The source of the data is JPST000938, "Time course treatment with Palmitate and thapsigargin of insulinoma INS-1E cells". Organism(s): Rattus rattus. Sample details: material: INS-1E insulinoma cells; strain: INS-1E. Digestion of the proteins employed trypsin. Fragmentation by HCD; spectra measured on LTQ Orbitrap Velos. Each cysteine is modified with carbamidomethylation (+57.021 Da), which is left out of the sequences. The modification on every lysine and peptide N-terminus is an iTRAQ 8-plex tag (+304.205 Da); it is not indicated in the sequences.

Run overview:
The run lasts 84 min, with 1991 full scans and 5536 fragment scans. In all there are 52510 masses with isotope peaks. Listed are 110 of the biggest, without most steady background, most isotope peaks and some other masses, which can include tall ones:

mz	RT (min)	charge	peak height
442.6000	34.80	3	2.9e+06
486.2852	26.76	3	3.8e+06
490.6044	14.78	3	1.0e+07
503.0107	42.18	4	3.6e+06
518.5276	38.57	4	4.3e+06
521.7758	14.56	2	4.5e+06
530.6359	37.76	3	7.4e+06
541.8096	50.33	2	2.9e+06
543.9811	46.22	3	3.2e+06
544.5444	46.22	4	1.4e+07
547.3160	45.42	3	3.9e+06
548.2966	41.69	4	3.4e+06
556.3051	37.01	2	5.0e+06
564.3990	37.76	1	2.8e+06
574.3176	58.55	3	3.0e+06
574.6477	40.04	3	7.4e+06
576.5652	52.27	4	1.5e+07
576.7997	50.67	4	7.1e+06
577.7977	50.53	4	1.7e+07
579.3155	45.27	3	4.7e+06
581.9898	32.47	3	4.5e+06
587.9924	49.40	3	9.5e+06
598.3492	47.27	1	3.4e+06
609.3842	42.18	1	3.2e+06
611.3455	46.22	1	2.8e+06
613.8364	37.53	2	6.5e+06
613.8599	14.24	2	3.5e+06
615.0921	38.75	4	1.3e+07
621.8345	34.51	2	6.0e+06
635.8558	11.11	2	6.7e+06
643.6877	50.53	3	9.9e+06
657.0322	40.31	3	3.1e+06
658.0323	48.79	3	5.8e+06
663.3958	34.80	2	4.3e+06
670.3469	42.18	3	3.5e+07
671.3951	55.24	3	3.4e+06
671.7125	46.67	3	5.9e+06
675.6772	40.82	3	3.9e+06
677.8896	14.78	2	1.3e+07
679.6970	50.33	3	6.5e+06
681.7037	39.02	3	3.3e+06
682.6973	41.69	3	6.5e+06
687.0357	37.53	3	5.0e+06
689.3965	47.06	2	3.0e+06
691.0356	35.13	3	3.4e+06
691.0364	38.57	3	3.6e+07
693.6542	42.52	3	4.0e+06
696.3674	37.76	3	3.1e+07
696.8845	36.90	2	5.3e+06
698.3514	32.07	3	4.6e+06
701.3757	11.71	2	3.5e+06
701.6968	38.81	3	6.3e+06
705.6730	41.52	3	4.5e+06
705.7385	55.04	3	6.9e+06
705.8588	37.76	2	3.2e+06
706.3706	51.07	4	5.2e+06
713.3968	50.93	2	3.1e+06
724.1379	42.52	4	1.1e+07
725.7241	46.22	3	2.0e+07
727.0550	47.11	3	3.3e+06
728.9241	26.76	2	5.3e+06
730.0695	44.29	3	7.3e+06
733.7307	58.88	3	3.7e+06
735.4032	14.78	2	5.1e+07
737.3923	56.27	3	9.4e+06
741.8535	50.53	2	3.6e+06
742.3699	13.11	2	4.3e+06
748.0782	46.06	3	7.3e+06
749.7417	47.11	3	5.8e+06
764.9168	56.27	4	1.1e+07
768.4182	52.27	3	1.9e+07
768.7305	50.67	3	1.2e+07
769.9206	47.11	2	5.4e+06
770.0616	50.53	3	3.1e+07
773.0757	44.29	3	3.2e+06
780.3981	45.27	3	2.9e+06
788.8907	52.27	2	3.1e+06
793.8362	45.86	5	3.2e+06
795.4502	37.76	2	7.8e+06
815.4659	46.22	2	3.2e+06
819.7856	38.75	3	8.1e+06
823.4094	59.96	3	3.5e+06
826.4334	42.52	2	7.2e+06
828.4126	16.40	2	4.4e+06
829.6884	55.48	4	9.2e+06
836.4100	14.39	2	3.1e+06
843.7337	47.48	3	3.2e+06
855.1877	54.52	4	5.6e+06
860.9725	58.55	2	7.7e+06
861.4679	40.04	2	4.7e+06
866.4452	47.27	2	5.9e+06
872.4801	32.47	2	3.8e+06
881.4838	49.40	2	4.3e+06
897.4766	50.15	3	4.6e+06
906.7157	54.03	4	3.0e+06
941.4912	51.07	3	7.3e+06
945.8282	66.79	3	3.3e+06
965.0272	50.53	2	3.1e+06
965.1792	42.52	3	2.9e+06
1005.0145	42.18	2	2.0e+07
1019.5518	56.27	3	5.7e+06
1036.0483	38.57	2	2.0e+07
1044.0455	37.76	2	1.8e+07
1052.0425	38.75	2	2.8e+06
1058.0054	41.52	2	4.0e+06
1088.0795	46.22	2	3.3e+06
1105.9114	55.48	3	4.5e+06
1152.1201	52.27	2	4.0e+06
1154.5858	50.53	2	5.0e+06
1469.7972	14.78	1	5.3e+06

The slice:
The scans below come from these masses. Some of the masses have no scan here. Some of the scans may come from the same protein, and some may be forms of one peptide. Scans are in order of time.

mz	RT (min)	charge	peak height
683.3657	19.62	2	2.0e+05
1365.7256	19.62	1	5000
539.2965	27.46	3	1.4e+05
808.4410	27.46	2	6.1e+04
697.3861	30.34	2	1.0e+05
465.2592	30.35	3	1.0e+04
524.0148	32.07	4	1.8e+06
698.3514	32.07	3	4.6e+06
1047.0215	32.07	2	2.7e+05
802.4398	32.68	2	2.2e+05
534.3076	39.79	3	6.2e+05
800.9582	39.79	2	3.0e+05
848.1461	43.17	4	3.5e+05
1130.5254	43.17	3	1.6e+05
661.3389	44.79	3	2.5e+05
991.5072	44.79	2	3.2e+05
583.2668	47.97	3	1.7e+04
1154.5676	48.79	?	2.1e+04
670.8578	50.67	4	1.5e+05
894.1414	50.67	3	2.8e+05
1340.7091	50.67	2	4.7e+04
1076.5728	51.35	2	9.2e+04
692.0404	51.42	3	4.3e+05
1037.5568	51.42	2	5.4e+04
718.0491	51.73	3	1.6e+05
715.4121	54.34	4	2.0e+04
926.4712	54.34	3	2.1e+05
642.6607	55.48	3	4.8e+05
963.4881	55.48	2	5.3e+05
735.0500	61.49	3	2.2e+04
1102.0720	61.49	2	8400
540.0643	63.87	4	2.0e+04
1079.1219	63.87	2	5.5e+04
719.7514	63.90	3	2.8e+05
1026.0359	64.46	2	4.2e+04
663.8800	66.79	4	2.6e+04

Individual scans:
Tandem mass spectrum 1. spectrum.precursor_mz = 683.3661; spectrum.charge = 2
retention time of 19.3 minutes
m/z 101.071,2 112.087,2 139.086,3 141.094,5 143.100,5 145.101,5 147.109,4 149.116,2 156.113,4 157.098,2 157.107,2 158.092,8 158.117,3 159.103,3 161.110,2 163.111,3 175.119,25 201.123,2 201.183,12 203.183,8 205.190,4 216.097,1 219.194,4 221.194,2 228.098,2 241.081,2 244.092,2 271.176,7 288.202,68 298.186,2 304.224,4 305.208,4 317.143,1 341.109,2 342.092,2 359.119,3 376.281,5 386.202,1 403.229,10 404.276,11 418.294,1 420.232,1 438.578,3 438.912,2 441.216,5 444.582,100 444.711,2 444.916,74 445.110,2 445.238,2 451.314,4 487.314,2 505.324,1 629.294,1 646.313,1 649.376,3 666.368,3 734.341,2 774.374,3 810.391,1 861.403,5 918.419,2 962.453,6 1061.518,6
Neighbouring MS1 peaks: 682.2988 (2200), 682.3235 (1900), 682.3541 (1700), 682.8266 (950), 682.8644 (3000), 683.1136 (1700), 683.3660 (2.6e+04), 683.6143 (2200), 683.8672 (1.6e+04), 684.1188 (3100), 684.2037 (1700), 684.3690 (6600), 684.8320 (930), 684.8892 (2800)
Peptide call: VTSGAQDDLR
Certainty: 99%
Labelled peaks:
mz,ion
175.119,y1
288.202,y2
403.229,y3
646.313,y5
774.374,y7
861.403,y8
962.453,y9
404.276,b1
505.324,b2
649.376,b4
157.107,y1-H2O
158.092,y1-NH3
271.176,y2-NH3
386.202,y3-NH3
629.294,y5-NH3
487.314,b2-H2O
376.281,a1
216.097,int(SGA)
317.143,int(TSGA)
359.119,int(QDD)
101.071,immonium Q
112.087,immonium R-NH3
305.208,intact tag

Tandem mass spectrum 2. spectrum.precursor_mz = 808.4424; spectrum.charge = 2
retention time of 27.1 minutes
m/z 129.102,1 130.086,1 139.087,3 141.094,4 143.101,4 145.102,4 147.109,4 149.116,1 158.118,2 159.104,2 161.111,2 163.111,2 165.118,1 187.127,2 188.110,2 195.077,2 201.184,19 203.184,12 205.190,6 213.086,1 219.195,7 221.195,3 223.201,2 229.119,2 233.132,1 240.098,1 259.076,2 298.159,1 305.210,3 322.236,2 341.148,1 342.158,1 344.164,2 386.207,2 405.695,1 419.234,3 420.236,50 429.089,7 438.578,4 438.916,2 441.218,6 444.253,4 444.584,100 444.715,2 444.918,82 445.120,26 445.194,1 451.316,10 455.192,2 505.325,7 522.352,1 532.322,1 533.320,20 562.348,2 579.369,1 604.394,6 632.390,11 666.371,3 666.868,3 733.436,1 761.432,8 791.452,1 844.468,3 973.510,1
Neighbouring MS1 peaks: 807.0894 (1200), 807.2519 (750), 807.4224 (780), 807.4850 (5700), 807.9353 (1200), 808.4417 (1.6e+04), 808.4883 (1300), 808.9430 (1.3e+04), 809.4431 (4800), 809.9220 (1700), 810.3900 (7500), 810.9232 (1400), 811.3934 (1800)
Peptide call: DLVEM[+15.9949]EQK
Certainty: 99%
Labelled peaks:
mz,ion
451.316,y1
579.369,y2
420.236,b1
533.320,b2
632.390,b3
761.432,b4
562.348,y2-NH3
791.452,y4-CH4SO
844.468,b5-CH4SO
973.510,b6-CH4SO
505.325,a2
604.394,a3
733.436,a4
305.210,intact tag

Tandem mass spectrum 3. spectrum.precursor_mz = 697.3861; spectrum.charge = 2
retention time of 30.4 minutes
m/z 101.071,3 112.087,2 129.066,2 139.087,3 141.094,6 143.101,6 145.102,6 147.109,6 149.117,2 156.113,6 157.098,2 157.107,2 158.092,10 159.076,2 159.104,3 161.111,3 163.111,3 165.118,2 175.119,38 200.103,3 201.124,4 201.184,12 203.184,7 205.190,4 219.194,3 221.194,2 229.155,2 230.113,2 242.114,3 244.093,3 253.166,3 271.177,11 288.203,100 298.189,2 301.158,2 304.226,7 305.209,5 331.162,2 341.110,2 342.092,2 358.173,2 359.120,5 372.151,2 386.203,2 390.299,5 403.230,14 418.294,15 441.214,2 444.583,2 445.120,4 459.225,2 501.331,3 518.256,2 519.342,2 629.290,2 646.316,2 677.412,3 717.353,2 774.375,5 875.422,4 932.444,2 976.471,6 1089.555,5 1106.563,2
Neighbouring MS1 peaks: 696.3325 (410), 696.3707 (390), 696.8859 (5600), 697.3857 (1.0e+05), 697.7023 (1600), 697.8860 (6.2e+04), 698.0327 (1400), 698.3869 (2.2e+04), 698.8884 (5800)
Peptide call: ITTGAQDDLR
Certainty: 90%
Labelled peaks:
mz,ion
175.119,y1
288.203,y2
403.230,y3
518.256,y4
646.316,y5
717.353,y6
774.375,y7
875.422,y8
976.471,y9
418.294,b1
519.342,b2
677.412,b4
1106.563,b8
157.107,y1-H2O
158.092,y1-NH3
271.177,y2-NH3
386.203,y3-NH3
629.290,y5-NH3
501.331,b2-H2O
390.299,a1
129.066,int(GA)
159.076,int(TG)
200.103,int(AQ)
230.113,int(TGA)
244.093,int(QD)
331.162,int(TTGA)
358.173,int(TGAQ)
359.120,int(QDD)
372.151,int(GAQD)
101.071,immonium Q
112.087,immonium R-NH3
305.209,intact tag

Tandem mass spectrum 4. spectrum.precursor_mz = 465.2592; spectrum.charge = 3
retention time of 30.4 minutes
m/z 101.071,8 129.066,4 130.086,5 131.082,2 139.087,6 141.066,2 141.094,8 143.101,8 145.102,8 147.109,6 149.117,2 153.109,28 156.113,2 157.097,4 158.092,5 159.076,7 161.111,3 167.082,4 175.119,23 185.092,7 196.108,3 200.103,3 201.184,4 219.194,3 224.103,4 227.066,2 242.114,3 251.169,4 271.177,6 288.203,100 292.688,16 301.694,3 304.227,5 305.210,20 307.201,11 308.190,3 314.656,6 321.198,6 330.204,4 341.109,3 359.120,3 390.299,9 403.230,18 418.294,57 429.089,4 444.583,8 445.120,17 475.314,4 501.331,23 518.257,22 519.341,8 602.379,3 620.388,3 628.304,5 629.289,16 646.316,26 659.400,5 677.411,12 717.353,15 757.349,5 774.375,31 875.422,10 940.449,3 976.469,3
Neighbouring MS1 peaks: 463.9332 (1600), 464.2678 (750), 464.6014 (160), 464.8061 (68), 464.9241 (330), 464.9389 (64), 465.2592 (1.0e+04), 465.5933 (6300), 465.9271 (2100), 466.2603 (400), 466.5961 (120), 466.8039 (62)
The same neutral mass as scan 3, at another charge and at about the same time. The peaks in common include scan 3's y2, y3, y4, y5, y6, y7, y8 and y9.
Peptide call: ITTGAQDDLR
Certainty: 99%
Labelled peaks:
mz,ion
175.119,y1
288.203,y2
403.230,y3
518.257,y4
646.316,y5
717.353,y6
774.375,y7
875.422,y8
976.469,y9
418.294,b1
519.341,b2
620.388,b3
677.411,b4
158.092,y1-NH3
271.177,y2-NH3
628.304,y5-H2O
629.289,y5-NH3
314.656,y5-H2O 2+
757.349,y7-NH3
501.331,b2-H2O
602.379,b3-H2O
659.400,b4-H2O
390.299,a1
129.066,int(GA)
131.082,int(TG-CO)
141.066,int(TG-H2O)
159.076,int(TG)
200.103,int(AQ)
359.120,int(QDD)
101.071,immonium Q
305.210,intact tag

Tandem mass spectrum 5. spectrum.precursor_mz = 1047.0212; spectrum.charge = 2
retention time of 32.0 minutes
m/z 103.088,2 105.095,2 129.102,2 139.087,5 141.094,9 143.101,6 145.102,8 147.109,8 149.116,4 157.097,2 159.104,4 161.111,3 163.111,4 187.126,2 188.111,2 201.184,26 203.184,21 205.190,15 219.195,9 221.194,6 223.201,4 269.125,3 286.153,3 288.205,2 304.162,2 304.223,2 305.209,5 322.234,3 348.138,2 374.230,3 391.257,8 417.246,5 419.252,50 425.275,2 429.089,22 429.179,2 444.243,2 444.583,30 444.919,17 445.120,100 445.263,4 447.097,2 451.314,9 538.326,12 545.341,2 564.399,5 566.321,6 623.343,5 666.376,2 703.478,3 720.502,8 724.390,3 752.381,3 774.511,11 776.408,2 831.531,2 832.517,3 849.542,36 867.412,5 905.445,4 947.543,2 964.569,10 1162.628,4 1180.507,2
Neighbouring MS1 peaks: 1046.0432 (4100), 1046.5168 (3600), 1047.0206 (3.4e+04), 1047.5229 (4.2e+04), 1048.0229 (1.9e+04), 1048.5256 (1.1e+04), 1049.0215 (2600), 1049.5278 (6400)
Peptide call: NFGEDM[+15.9949]DDERLK
Certainty: 99%
Labelled peaks:
mz,ion
451.314,y1
564.399,y2
720.502,y3
849.542,y4
964.569,y5
419.252,b1
566.321,b2
623.343,b3
752.381,b4
867.412,b5
703.478,y3-NH3
831.531,y4-H2O
832.517,y4-NH3
947.543,y5-NH3
1162.628,y7-CH4SO
1180.507,b8-CH4SO
391.257,a1
538.326,a2
724.390,a4
305.209,intact tag

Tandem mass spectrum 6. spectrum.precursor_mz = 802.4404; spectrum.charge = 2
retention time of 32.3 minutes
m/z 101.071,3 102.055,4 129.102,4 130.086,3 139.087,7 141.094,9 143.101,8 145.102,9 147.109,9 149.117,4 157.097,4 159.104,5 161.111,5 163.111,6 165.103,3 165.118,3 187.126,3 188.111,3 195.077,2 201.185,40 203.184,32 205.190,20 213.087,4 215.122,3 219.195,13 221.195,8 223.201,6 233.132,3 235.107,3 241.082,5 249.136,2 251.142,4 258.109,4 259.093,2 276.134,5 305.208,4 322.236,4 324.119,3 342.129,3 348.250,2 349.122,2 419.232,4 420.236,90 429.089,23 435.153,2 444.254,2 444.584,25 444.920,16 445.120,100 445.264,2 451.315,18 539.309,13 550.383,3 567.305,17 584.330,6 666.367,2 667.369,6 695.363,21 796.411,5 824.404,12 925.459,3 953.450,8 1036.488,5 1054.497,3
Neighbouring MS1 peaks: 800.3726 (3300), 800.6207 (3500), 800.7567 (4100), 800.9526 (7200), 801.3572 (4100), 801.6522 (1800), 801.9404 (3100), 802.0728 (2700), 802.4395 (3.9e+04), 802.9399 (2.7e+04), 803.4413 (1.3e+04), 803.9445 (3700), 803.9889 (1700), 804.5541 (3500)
Peptide call: DFQEETVK
Certainty: 99%
Labelled peaks:
mz,ion
451.315,y1
550.383,y2
420.236,b1
567.305,b2
695.363,b3
824.404,b4
953.450,b5
1054.497,b6
1036.488,b6-H2O
539.309,a2
667.369,a3
796.411,a4
925.459,a5
101.071,immonium Q
102.055,immonium E
305.208,intact tag

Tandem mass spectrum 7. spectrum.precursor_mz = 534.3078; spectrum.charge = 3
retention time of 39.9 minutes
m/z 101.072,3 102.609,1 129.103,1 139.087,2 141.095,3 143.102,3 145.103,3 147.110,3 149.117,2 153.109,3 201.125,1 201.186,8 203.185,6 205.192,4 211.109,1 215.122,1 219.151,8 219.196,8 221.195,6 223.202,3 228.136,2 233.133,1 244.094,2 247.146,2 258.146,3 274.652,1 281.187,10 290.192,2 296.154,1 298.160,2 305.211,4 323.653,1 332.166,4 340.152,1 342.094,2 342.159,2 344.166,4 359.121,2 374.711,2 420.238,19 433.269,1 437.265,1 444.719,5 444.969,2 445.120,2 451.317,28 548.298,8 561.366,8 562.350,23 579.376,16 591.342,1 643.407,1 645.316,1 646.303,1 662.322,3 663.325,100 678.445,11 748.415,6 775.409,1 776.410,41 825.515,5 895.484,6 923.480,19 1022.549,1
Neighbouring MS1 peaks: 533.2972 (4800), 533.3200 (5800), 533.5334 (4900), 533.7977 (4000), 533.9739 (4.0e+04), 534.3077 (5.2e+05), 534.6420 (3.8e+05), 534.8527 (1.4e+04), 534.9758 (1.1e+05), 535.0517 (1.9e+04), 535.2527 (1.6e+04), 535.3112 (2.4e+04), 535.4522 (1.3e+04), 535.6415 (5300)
Peptide call: DQDIFVQK
Certainty: 99%
Labelled peaks:
mz,ion
451.317,y1
579.376,y2
290.192,y2 2+
678.445,y3
825.515,y4
591.342,y7 2+
420.238,b1
548.298,b2
663.325,b3
776.410,b4
923.480,b5
1022.549,b6
561.366,y2-H2O
562.350,y2-NH3
645.316,b3-H2O
646.303,b3-NH3
748.415,a4
895.484,a5
219.151,int(FV-CO)
228.136,int(VQ)
244.094,int(QD)
247.146,int(FV)
101.072,immonium Q
305.211,intact tag

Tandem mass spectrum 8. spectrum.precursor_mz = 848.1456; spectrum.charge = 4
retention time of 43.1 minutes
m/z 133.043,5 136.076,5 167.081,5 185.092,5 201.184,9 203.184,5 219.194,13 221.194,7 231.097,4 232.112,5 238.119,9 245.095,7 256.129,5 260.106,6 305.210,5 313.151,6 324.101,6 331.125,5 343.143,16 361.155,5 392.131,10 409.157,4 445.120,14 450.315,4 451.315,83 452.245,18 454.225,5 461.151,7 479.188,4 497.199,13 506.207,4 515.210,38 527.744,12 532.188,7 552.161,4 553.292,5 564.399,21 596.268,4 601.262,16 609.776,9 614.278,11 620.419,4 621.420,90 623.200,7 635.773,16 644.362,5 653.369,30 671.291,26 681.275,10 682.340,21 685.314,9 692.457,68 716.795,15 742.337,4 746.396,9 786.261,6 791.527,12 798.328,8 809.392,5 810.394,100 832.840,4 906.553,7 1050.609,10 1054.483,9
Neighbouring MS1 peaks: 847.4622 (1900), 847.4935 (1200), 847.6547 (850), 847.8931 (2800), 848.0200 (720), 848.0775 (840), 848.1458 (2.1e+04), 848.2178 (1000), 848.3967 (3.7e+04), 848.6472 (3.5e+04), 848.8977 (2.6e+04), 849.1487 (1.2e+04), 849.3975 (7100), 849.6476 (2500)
Peptide call: M[+15.9949]TEQLMM[+15.9949]CAYCVTEPSAGSDVAGIK
Certainty: 70%
Could also be: M[+15.9949]TEQLM[+15.9949]MCAYCVTEPSAGSDVAGIK (20%)
The site of the modification is ambiguous.
Labelled peaks, assuming the first:
mz,ion
451.315,y1
564.399,y2
621.420,y3
692.457,y4
791.527,y5
906.553,y6
1050.609,y8
653.369,y11 2+
452.245,b1
553.292,b2
682.340,b3
810.394,b4
644.362,y11-H2O 2+
746.396,b4-CH4SO
167.081,int(PS-H2O)
185.092,int(PS)
231.097,int(TE)
232.112,int(CV-CO)
238.119,int(PSA-H2O)
256.129,int(PSA)
260.106,int(CV)
313.151,int(PSAG)
324.101,int(YC)
331.125,int(AGSD)
343.143,int(CVT-H2O)
361.155,int(CVT)
515.210,int(PSAGSD)
133.043,immonium C(cam)
136.076,immonium Y
305.210,intact tag

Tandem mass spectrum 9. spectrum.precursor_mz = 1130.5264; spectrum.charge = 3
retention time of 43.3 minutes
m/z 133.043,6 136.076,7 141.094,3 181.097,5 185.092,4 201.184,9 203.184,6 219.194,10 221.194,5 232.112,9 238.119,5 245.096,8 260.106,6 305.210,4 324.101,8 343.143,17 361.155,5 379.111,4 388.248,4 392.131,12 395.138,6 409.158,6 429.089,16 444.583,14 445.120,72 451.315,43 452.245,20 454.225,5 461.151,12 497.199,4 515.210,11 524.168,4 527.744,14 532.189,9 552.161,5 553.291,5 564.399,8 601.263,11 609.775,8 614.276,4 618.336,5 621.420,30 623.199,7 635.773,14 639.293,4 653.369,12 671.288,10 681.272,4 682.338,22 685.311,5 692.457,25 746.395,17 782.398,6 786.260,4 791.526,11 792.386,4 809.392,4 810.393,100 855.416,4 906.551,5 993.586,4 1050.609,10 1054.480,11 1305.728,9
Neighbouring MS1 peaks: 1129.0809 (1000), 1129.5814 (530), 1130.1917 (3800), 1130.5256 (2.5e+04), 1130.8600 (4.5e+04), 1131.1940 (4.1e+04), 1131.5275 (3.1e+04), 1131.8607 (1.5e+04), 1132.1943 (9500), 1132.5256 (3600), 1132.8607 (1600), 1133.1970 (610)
Peptide call: M[+15.9949]TEQLMM[+15.9949]CAYCVTEPSAGSDVAGIK
Certainty: 80%
Could also be: M[+15.9949]TEQLM[+15.9949]MCAYCVTEPSAGSDVAGIK (10%)
The site of the modification is ambiguous.
Labelled peaks, assuming the first:
mz,ion
451.315,y1
564.399,y2
621.420,y3
692.457,y4
791.526,y5
906.551,y6
993.586,y7
1050.609,y8
1305.728,y11
653.369,y11 2+
452.245,b1
553.291,b2
682.338,b3
810.393,b4
618.336,b3-CH4SO
746.395,b4-CH4SO
792.386,b4-H2O
782.398,a4
185.092,int(PS)
232.112,int(CV-CO)
260.106,int(CV)
324.101,int(YC)
343.143,int(CVT-H2O)
361.155,int(CVT)
379.111,int(M[+15.9949]CA)
395.138,int(CAY)
515.210,int(PSAGSD)
133.043,immonium C(cam)
136.076,immonium Y
305.210,intact tag

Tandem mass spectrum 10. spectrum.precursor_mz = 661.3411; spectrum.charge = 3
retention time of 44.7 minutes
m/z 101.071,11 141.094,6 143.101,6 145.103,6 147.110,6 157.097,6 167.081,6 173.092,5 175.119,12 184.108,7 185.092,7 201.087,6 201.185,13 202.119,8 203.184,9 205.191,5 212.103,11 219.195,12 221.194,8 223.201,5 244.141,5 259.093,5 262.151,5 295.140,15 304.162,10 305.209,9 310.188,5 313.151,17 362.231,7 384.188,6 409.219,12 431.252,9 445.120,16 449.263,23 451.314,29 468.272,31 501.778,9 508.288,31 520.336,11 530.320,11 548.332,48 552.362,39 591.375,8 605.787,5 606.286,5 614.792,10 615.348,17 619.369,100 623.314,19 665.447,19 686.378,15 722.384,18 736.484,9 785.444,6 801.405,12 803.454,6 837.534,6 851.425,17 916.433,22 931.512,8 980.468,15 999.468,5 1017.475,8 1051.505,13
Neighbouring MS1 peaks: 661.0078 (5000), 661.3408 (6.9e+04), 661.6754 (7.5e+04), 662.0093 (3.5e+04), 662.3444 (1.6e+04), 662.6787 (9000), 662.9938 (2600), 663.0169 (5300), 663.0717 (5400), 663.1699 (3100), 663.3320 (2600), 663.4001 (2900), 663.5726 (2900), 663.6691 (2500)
Peptide call: GSVAPSQAEEVDVFSR
Certainty: 99%
Labelled peaks:
mz,ion
175.119,y1
262.151,y2
409.219,y3
508.288,y4
623.314,y5
722.384,y6
851.425,y7
980.468,y8
1051.505,y9
362.231,b1
449.263,b2
548.332,b3
619.369,b4
803.454,b6
931.512,b7
244.141,y2-H2O
606.286,y5-NH3
431.252,b2-H2O
530.320,b3-H2O
785.444,b6-H2O
520.336,a3
591.375,a4
157.097,int(PS-CO)
167.081,int(PS-H2O)
173.092,int(AE-CO)
185.092,int(PS)
201.087,int(AE)
259.093,int(EE)
295.140,int(PSQ-H2O)
313.151,int(PSQ)
384.188,int(APSQ)
101.071,immonium Q
305.209,intact tag

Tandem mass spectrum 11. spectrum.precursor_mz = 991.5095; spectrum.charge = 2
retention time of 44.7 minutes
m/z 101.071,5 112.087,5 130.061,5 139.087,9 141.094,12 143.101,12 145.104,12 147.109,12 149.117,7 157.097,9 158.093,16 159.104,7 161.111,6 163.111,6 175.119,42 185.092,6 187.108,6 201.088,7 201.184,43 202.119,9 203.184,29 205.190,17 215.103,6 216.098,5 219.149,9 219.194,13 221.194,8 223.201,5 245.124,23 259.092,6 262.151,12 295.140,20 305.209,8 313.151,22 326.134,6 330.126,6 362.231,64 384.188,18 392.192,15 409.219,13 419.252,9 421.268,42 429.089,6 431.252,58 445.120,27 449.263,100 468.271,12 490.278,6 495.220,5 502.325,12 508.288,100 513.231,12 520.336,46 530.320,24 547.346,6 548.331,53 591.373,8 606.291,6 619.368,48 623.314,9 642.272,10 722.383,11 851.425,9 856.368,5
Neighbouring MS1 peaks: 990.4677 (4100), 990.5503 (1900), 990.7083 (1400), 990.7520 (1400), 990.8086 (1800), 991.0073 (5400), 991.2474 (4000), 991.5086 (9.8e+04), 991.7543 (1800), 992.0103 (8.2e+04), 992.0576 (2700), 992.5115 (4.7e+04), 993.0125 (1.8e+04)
The same neutral mass as scan 10, at another charge and at about the same time. The peaks in common include scan 10's b4, y1, y2, y3, y4, y5, y6 and y7.
Peptide call: GSVAPSQAEEVDVFSR
Certainty: 99%
Labelled peaks:
mz,ion
175.119,y1
262.151,y2
409.219,y3
508.288,y4
623.314,y5
722.383,y6
851.425,y7
362.231,b1
449.263,b2
548.331,b3
619.368,b4
158.093,y1-NH3
245.124,y2-NH3
392.192,y3-NH3
490.278,y4-H2O
606.291,y5-NH3
431.252,b2-H2O
530.320,b3-H2O
421.268,a2
520.336,a3
591.373,a4
157.097,int(PS-CO)
185.092,int(PS)
187.108,int(SV)
201.088,int(AE)
215.103,int(VD)
216.098,int(SQ)
259.092,int(EE)
295.140,int(PSQ-H2O)
313.151,int(PSQ)
330.126,int(AEE)
384.188,int(APSQ)
513.231,int(PSQAE)
642.272,int(PSQAEE)
101.071,immonium Q
112.087,immonium R-NH3
305.209,intact tag

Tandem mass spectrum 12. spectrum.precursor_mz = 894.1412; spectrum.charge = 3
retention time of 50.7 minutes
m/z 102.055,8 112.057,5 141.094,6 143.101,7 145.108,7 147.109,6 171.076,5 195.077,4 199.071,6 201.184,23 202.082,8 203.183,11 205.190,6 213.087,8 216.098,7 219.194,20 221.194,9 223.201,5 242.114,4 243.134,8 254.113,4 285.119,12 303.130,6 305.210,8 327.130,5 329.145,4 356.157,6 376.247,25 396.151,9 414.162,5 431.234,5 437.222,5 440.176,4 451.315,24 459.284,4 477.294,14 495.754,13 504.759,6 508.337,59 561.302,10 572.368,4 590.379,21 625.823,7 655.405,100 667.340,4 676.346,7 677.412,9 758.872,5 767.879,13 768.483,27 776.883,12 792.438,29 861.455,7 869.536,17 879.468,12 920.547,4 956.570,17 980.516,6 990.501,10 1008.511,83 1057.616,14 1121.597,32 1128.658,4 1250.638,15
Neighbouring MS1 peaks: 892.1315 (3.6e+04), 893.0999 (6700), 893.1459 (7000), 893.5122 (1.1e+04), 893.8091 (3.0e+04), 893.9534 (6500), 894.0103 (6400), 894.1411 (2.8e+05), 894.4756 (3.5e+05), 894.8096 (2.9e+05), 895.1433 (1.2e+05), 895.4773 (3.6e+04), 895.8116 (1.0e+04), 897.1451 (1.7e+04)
Peptide call: ATLSDSEIETNSATSTIFGK
Certainty: 99%
Labelled peaks:
mz,ion
451.315,y1
508.337,y2
655.405,y3
768.483,y4
869.536,y5
956.570,y6
1057.616,y7
1128.658,y8
376.247,b1
477.294,b2
590.379,b3
677.412,b4
792.438,b5
879.468,b6
1008.511,b7
1121.597,b8
1250.638,b9
459.284,b2-H2O
572.368,b3-H2O
861.455,b6-H2O
990.501,b7-H2O
980.516,a7
202.082,int(NS)
216.098,int(TN)
243.134,int(EI)
285.119,int(TNS-H2O)
303.130,int(TNS)
102.055,immonium E
305.210,intact tag

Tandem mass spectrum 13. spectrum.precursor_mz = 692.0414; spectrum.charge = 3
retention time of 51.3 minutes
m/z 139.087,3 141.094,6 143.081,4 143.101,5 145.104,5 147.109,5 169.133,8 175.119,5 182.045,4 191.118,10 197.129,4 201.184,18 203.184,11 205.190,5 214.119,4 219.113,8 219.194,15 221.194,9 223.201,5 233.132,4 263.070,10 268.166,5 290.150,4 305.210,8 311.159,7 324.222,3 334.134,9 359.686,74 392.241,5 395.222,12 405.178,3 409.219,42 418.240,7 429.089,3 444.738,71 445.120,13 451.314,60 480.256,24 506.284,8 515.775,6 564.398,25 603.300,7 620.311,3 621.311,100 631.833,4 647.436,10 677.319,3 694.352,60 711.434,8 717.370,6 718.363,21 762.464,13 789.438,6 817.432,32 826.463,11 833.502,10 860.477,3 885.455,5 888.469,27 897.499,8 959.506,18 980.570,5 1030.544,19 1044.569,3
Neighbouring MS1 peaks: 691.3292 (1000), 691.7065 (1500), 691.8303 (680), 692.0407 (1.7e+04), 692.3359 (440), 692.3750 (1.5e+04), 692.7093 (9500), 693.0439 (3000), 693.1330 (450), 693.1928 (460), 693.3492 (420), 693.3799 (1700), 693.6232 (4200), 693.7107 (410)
Peptide call: SNDPVAAAFADM[+15.9949]LK
Certainty: 99%
Labelled peaks:
mz,ion
451.314,y1
564.398,y2
711.434,y3
826.463,y4
897.499,y5
1044.569,y6
392.241,b1
506.284,b2
621.311,b3
718.363,b4
817.432,b5
888.469,b6
959.506,b7
1030.544,b8
647.436,y3-CH4SO
762.464,y4-CH4SO
833.502,y5-CH4SO
980.570,y6-CH4SO
603.300,b3-H2O
789.438,a5
860.477,a6
214.119,int(AAA)
268.166,int(PVA)
290.150,int(AAF)
334.134,int(FAD)
405.178,int(AFAD)
305.210,intact tag

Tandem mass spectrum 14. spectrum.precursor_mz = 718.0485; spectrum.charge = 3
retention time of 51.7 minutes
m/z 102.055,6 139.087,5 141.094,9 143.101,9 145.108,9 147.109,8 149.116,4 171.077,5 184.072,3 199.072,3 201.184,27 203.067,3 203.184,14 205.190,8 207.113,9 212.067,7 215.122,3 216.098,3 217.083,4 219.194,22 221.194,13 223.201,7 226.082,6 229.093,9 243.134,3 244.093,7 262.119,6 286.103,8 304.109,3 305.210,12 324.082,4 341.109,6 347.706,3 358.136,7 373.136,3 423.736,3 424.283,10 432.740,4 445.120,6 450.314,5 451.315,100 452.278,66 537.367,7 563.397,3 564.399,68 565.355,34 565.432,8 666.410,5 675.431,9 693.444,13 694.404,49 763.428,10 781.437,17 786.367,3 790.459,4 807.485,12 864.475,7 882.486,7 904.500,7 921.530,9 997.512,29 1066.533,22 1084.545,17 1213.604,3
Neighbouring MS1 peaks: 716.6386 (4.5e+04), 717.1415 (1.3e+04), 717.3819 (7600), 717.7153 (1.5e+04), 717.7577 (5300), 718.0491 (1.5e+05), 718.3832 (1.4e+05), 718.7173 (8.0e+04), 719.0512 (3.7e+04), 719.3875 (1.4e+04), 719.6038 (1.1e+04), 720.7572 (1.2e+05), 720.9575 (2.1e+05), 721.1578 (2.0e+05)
Peptide call: FLESTDSFNNELK
Certainty: 99%
Labelled peaks:
mz,ion
451.315,y1
564.399,y2
693.444,y3
807.485,y4
921.530,y5
452.278,b1
694.404,b3
781.437,b4
882.486,b5
997.512,b6
1084.545,b7
675.431,y3-H2O
790.459,y4-NH3
904.500,y5-NH3
763.428,b4-H2O
864.475,b5-H2O
1066.533,b7-H2O
1213.604,b8-H2O
424.283,a1
537.367,a2
666.410,a3
199.072,int(ES-H2O)
203.067,int(DS)
216.098,int(NE-CO)
217.083,int(ES)
226.082,int(NE-H2O)
229.093,int(NN)
243.134,int(LE)
244.093,int(NE)
262.119,int(FN)
286.103,int(STD-H2O)
304.109,int(STD)
358.136,int(NNE)
102.055,immonium E
305.210,intact tag

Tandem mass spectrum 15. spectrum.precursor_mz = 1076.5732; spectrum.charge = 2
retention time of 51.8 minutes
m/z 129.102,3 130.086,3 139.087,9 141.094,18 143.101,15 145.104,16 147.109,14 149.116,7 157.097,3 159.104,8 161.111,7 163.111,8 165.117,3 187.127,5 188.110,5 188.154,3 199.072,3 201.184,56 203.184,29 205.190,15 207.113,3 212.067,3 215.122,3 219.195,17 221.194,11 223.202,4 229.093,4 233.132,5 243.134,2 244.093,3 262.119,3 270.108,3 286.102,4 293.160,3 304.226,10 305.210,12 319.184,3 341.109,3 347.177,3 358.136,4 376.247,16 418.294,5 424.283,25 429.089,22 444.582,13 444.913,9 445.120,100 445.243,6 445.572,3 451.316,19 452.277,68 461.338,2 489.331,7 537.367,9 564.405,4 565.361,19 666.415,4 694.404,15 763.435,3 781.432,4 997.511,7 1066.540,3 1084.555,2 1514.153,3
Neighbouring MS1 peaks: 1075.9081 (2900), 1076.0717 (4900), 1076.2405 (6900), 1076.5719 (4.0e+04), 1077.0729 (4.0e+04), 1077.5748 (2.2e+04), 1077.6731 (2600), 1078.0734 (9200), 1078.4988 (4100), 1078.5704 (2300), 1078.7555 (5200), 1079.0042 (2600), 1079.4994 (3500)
Same neutral mass as scan 14, at another charge and at about the same time. Recurring here: that scan's b1, b3, b4, b6, b7, y1 and y2.
Peptide call: FLESTDSFNNELK
Certainty: 99%
Labelled peaks:
mz,ion
451.316,y1
564.405,y2
452.277,b1
565.361,b2
694.404,b3
781.432,b4
997.511,b6
1084.555,b7
763.435,b4-H2O
1066.540,b7-H2O
424.283,a1
537.367,a2
666.415,a3
358.136,int(NNE)
305.210,intact tag

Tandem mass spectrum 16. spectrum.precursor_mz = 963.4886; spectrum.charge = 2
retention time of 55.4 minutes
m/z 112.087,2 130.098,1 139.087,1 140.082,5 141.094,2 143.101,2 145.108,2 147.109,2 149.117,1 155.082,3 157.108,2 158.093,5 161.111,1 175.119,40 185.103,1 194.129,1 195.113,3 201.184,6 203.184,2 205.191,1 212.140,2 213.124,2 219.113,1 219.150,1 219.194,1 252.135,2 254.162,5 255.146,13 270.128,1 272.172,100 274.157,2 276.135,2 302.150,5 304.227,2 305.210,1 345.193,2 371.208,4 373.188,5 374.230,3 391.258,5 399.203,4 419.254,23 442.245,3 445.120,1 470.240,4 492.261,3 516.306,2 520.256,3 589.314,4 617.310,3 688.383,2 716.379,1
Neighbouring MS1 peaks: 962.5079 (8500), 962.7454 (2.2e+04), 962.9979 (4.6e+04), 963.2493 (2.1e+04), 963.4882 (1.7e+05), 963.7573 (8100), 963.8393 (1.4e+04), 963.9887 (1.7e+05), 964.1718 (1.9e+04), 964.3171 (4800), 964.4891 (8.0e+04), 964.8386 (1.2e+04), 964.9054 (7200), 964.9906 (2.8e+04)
Peptide call: NPPGFAFVEFEDPR
Certainty: 90%
Labelled peaks:
mz,ion
175.119,y1
272.172,y2
419.254,b1
516.306,b2
157.108,y1-H2O
158.093,y1-NH3
254.162,y2-H2O
255.146,y2-NH3
391.258,a1
155.082,int(PG)
195.113,int(PP)
219.113,int(FA)
252.135,int(PPG)
276.135,int(GFA)
302.150,int(PGF)
373.188,int(PGFA)
399.203,int(PPGF)
470.240,int(PPGFA)
520.256,int(PGFAF)
617.310,int(PPGFAF)
112.087,immonium R-NH3
305.210,intact tag

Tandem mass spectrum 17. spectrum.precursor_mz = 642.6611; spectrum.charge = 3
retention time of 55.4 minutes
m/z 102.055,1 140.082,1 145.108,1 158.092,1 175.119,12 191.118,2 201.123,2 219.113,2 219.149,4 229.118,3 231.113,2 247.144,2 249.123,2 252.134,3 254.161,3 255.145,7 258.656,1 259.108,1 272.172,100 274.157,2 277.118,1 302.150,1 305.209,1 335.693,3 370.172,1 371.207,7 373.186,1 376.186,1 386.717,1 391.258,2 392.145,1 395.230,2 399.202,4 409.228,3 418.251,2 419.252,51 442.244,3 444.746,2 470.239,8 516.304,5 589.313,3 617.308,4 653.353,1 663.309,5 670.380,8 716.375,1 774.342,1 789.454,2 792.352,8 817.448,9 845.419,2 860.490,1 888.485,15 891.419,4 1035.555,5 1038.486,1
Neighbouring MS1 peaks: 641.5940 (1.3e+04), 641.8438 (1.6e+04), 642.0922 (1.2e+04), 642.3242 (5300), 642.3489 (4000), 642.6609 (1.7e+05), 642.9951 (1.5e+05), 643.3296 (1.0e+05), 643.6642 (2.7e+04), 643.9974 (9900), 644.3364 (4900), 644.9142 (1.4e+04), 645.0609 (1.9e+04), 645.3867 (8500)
The same neutral mass as scan 16, at another charge and at about the same time. Shared peaks include scan 16's b1, b2, y1 and y2.
Peptide call: NPPGFAFVEFEDPR
Certainty: 99%
Labelled peaks:
mz,ion
175.119,y1
272.172,y2
663.309,y5
792.352,y6
891.419,y7
1038.486,y8
419.252,b1
516.304,b2
670.380,b4
817.448,b5
888.485,b6
1035.555,b7
158.092,y1-NH3
254.161,y2-H2O
255.145,y2-NH3
370.172,y3-NH3
774.342,y6-H2O
653.353,b4-NH3
391.258,a1
789.454,a5
860.490,a6
191.118,int(FA-CO)
201.123,int(VE-CO)
219.113,int(FA)
219.149,int(FV-CO)
229.118,int(VE)
247.144,int(FV)
249.123,int(EF-CO)
252.134,int(PPG)
259.108,int(EF-H2O)
277.118,int(EF)
302.150,int(PGF)
373.186,int(PGFA)
376.186,int(FVE)
392.145,int(FED)
399.202,int(PPGF)
470.239,int(PPGFA)
617.308,int(PPGFAF)
102.055,immonium E
305.209,intact tag

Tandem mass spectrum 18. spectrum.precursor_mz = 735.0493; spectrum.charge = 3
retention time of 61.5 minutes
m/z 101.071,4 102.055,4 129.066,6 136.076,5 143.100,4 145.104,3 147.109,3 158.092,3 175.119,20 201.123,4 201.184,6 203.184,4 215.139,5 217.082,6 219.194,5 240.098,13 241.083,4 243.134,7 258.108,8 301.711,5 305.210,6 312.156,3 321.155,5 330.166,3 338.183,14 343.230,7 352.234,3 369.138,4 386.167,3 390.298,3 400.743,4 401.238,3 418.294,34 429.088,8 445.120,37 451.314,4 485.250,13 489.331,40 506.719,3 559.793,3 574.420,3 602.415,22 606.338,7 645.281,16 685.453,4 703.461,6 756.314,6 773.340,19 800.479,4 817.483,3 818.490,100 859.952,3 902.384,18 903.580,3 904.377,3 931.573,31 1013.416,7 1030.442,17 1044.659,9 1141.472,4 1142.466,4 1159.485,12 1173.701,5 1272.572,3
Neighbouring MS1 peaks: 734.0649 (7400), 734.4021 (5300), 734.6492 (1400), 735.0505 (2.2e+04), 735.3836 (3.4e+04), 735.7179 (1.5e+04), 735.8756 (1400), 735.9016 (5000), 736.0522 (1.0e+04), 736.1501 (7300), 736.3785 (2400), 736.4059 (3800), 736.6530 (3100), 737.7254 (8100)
Peptide call: LALTDILEQEQCFYR
Certainty: 99%
Labelled peaks:
mz,ion
175.119,y1
338.183,y2
485.250,y3
645.281,y4
773.340,y5
902.384,y6
1030.442,y7
1159.485,y8
1272.572,y9
418.294,b1
489.331,b2
602.415,b3
703.461,b4
818.490,b5
931.573,b6
1044.659,b7
1173.701,b8
158.092,y1-NH3
321.155,y2-NH3
756.314,y5-NH3
1013.416,y7-NH3
506.719,y7-H2O 2+
1141.472,y8-H2O
1142.466,y8-NH3
685.453,b4-H2O
800.479,b5-H2O
390.298,a1
574.420,a3
903.580,a6
215.139,int(LT)
217.082,int(TD)
240.098,int(EQ-H2O)
243.134,int(LE)
258.108,int(EQ)
312.156,int(LTD-H2O)
330.166,int(LTD)
386.167,int(QEQ)
101.071,immonium Q
102.055,immonium E
136.076,immonium Y
305.210,intact tag

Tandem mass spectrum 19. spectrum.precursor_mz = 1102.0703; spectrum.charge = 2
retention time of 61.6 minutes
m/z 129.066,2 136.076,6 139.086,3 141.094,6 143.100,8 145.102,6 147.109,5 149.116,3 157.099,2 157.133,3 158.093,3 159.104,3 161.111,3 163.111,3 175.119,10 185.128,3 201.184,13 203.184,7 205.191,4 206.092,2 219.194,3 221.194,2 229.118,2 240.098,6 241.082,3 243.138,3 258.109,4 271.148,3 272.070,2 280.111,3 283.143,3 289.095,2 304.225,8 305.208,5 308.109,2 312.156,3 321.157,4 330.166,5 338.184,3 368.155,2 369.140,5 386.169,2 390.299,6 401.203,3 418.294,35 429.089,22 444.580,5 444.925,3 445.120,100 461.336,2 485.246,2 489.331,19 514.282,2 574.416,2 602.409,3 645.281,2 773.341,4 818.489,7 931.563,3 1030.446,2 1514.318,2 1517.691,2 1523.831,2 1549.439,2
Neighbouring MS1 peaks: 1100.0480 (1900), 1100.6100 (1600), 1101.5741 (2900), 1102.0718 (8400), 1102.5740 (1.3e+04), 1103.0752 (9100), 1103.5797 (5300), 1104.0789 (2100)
The same neutral mass as scan 18, at another charge and at about the same time. The peaks in common include that scan's b5, b6, y1, y2, y3, y4, y5 and y7.
Peptide call: LALTDILEQEQCFYR
Certainty: 99%
Labelled peaks:
mz,ion
175.119,y1
338.184,y2
485.246,y3
645.281,y4
773.341,y5
1030.446,y7
418.294,b1
489.331,b2
602.409,b3
818.489,b5
931.563,b6
158.093,y1-NH3
321.157,y2-NH3
390.299,a1
461.336,a2
574.416,a3
312.156,int(LTD-H2O)
330.166,int(LTD)
368.155,int(QEQ-H2O)
386.169,int(QEQ)
401.203,int(ALTD)
136.076,immonium Y
305.208,intact tag

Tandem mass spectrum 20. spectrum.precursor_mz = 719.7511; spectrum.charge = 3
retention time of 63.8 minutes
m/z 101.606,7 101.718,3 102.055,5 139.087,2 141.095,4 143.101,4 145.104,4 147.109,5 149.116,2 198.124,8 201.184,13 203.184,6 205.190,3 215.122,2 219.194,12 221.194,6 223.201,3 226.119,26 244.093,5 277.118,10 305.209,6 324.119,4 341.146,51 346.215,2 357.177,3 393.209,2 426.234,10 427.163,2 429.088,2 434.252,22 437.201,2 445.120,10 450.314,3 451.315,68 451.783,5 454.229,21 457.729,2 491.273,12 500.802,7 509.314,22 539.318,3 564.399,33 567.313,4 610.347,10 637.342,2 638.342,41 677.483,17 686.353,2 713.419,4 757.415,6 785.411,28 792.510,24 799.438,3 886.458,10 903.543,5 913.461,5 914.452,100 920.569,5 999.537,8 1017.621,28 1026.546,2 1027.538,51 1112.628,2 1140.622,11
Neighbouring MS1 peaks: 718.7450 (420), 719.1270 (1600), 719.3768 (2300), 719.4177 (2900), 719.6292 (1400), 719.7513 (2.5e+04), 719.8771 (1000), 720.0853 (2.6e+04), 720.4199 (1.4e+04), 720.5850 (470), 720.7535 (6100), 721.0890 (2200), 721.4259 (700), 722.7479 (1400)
Peptide call: EGFFELIPQDLIK
Certainty: 99%
Labelled peaks:
mz,ion
451.315,y1
564.399,y2
677.483,y3
792.510,y4
920.569,y5
1017.621,y6
509.314,y6 2+
434.252,b1
491.273,b2
638.342,b3
785.411,b4
914.452,b5
1027.538,b6
1140.622,b7
903.543,y5-NH3
451.783,y5-H2O 2+
500.802,y6-NH3 2+
610.347,a3
757.415,a4
886.458,a5
999.537,a6
1112.628,a7
198.124,int(PQ-CO)
226.119,int(PQ)
244.093,int(QD)
277.118,int(FE)
341.146,int(PQD)
357.177,int(QDL)
454.229,int(IPQD)
567.313,int(PQDLI)
102.055,immonium E
305.209,intact tag

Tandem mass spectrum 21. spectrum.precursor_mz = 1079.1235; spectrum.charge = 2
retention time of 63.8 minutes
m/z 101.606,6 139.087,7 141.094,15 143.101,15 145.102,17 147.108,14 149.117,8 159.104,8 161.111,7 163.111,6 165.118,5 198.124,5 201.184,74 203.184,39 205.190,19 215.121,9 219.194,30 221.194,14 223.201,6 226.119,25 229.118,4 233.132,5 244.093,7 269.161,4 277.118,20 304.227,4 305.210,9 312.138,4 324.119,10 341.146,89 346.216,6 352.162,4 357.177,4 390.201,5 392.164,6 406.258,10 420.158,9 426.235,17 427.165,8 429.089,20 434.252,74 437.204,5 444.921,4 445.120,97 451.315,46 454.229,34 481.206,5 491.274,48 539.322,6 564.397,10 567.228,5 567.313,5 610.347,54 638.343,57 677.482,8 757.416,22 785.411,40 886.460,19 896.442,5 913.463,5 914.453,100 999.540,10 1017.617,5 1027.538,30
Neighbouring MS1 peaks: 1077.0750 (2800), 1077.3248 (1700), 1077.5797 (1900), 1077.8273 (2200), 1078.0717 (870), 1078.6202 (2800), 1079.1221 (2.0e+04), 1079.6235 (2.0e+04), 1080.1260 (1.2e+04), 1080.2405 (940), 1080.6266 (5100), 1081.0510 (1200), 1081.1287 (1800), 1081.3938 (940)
Same neutral mass as scan 20, at another charge and at about the same time. Recurring here: that scan's b3, b4, b5, b6, y1, y2, y3 and y6.
Peptide call: EGFFELIPQDLIK
Certainty: 99%
Labelled peaks:
mz,ion
451.315,y1
564.397,y2
677.482,y3
1017.617,y6
434.252,b1
491.274,b2
638.343,b3
785.411,b4
914.453,b5
1027.538,b6
896.442,b5-H2O
406.258,a1
610.347,a3
757.416,a4
886.460,a5
999.540,a6
341.146,int(PQD)
352.162,int(GFF)
357.177,int(QDL)
390.201,int(FEL)
454.229,int(IPQD)
481.206,int(GFFE)
567.313,int(PQDLI)
305.210,intact tag

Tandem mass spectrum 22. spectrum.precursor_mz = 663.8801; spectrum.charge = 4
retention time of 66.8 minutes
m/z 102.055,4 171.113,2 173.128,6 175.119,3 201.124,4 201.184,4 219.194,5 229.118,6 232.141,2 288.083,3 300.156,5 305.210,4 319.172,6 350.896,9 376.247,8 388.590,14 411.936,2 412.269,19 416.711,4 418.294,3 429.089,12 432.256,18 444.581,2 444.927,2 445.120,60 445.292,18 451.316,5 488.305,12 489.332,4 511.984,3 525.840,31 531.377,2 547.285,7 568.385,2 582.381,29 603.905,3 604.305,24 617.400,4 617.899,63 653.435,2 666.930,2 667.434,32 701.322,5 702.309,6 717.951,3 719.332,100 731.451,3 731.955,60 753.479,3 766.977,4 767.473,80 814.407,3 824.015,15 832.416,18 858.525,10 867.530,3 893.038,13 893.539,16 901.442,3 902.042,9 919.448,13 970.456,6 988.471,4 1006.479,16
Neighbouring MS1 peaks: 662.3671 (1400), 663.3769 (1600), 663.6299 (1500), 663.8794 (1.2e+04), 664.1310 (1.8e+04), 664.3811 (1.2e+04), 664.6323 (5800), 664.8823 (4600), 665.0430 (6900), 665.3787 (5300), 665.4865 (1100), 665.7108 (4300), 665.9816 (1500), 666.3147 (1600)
Peptide call: AIEKLAVEALSSLDGDLSGR
Certainty: 99%
Labelled peaks:
mz,ion
175.119,y1
232.141,y2
319.172,y3
432.256,y4
547.285,y5
604.305,y6
719.332,y7
832.416,y8
416.711,y8 2+
919.448,y9
1006.479,y10
376.247,b1
489.332,b2
525.840,b4 2+
582.381,b5 2+
617.899,b6 2+
667.434,b7 2+
731.955,b8 2+
767.473,b9 2+
824.015,b10 2+
867.530,b11 2+
701.322,y7-H2O
702.309,y7-NH3
814.407,y8-H2O
901.442,y9-H2O
988.471,y10-H2O
858.525,b11-H2O 2+
902.042,b12-H2O 2+
171.113,int(AV)
173.128,int(LS-CO)
201.124,int(LS)
229.118,int(VE)
288.083,int(DGD)
300.156,int(AVE)
102.055,immonium E
305.210,intact tag

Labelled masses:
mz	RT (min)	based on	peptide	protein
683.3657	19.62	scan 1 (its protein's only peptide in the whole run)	VTSGAQDDLR	Spg7 (rests on one peptide)
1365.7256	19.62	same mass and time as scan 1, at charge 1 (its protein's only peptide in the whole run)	VTSGAQDDLR	Spg7 (rests on one peptide)
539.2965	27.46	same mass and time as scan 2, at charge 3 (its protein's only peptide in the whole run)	DLVEM[+15.9949]EQK	Golgb1 (rests on one peptide)
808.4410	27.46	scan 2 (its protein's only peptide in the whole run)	DLVEM[+15.9949]EQK	Golgb1 (rests on one peptide)
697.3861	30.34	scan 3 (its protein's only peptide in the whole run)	ITTGAQDDLR	Afg3l2 (rests on one peptide)
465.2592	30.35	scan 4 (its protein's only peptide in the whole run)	ITTGAQDDLR	Afg3l2 (rests on one peptide)
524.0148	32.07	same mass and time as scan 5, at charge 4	NFGEDM[+15.9949]DDERLK	Pabpc1
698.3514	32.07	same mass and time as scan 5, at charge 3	NFGEDM[+15.9949]DDERLK	Pabpc1
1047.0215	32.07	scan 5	NFGEDM[+15.9949]DDERLK	Pabpc1
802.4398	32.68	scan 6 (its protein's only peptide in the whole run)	DFQEETVK	Larp1 (rests on one peptide)
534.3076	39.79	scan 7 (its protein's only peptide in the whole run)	DQDIFVQK	Blvra (rests on one peptide)
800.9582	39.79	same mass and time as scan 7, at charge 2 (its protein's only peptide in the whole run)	DQDIFVQK	Blvra (rests on one peptide)
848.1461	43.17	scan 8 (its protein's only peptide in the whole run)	M[+15.9949]TEQLMM[+15.9949]CAYCVTEPSAGSDVAGIK (site uncertain)	Acadm (rests on one peptide)
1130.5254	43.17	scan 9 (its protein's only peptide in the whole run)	M[+15.9949]TEQLMM[+15.9949]CAYCVTEPSAGSDVAGIK (site uncertain)	Acadm (rests on one peptide)
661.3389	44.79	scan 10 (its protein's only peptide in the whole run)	GSVAPSQAEEVDVFSR	Aak1 (rests on one peptide)
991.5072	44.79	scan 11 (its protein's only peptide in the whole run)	GSVAPSQAEEVDVFSR	Aak1 (rests on one peptide)
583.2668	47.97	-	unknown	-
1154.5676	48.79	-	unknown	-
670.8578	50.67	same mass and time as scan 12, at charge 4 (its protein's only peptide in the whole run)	ATLSDSEIETNSATSTIFGK	Madd (rests on one peptide)
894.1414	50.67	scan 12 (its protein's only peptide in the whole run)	ATLSDSEIETNSATSTIFGK	Madd (rests on one peptide)
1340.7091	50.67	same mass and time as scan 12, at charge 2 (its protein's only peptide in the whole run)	ATLSDSEIETNSATSTIFGK	Madd (rests on one peptide)
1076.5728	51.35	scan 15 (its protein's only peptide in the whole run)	FLESTDSFNNELK	Smarce1 (rests on one peptide)
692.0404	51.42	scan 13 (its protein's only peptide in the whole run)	SNDPVAAAFADM[+15.9949]LK	Tmod3 (rests on one peptide)
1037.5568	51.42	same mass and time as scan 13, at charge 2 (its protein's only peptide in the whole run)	SNDPVAAAFADM[+15.9949]LK	Tmod3 (rests on one peptide)
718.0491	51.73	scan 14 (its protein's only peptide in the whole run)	FLESTDSFNNELK	Smarce1 (rests on one peptide)
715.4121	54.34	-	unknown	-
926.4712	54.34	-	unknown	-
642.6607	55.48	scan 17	NPPGFAFVEFEDPR	Srsf3
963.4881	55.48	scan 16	NPPGFAFVEFEDPR	Srsf3
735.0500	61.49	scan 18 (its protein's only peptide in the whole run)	LALTDILEQEQCFYR	Taf2 (rests on one peptide)
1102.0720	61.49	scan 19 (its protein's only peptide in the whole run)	LALTDILEQEQCFYR	Taf2 (rests on one peptide)
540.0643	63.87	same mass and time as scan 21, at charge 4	EGFFELIPQDLIK	Nedd4
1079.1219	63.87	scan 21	EGFFELIPQDLIK	Nedd4
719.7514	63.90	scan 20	EGFFELIPQDLIK	Nedd4
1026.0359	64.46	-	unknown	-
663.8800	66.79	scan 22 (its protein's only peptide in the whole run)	AIEKLAVEALSSLDGDLSGR	Ckb (rests on one peptide)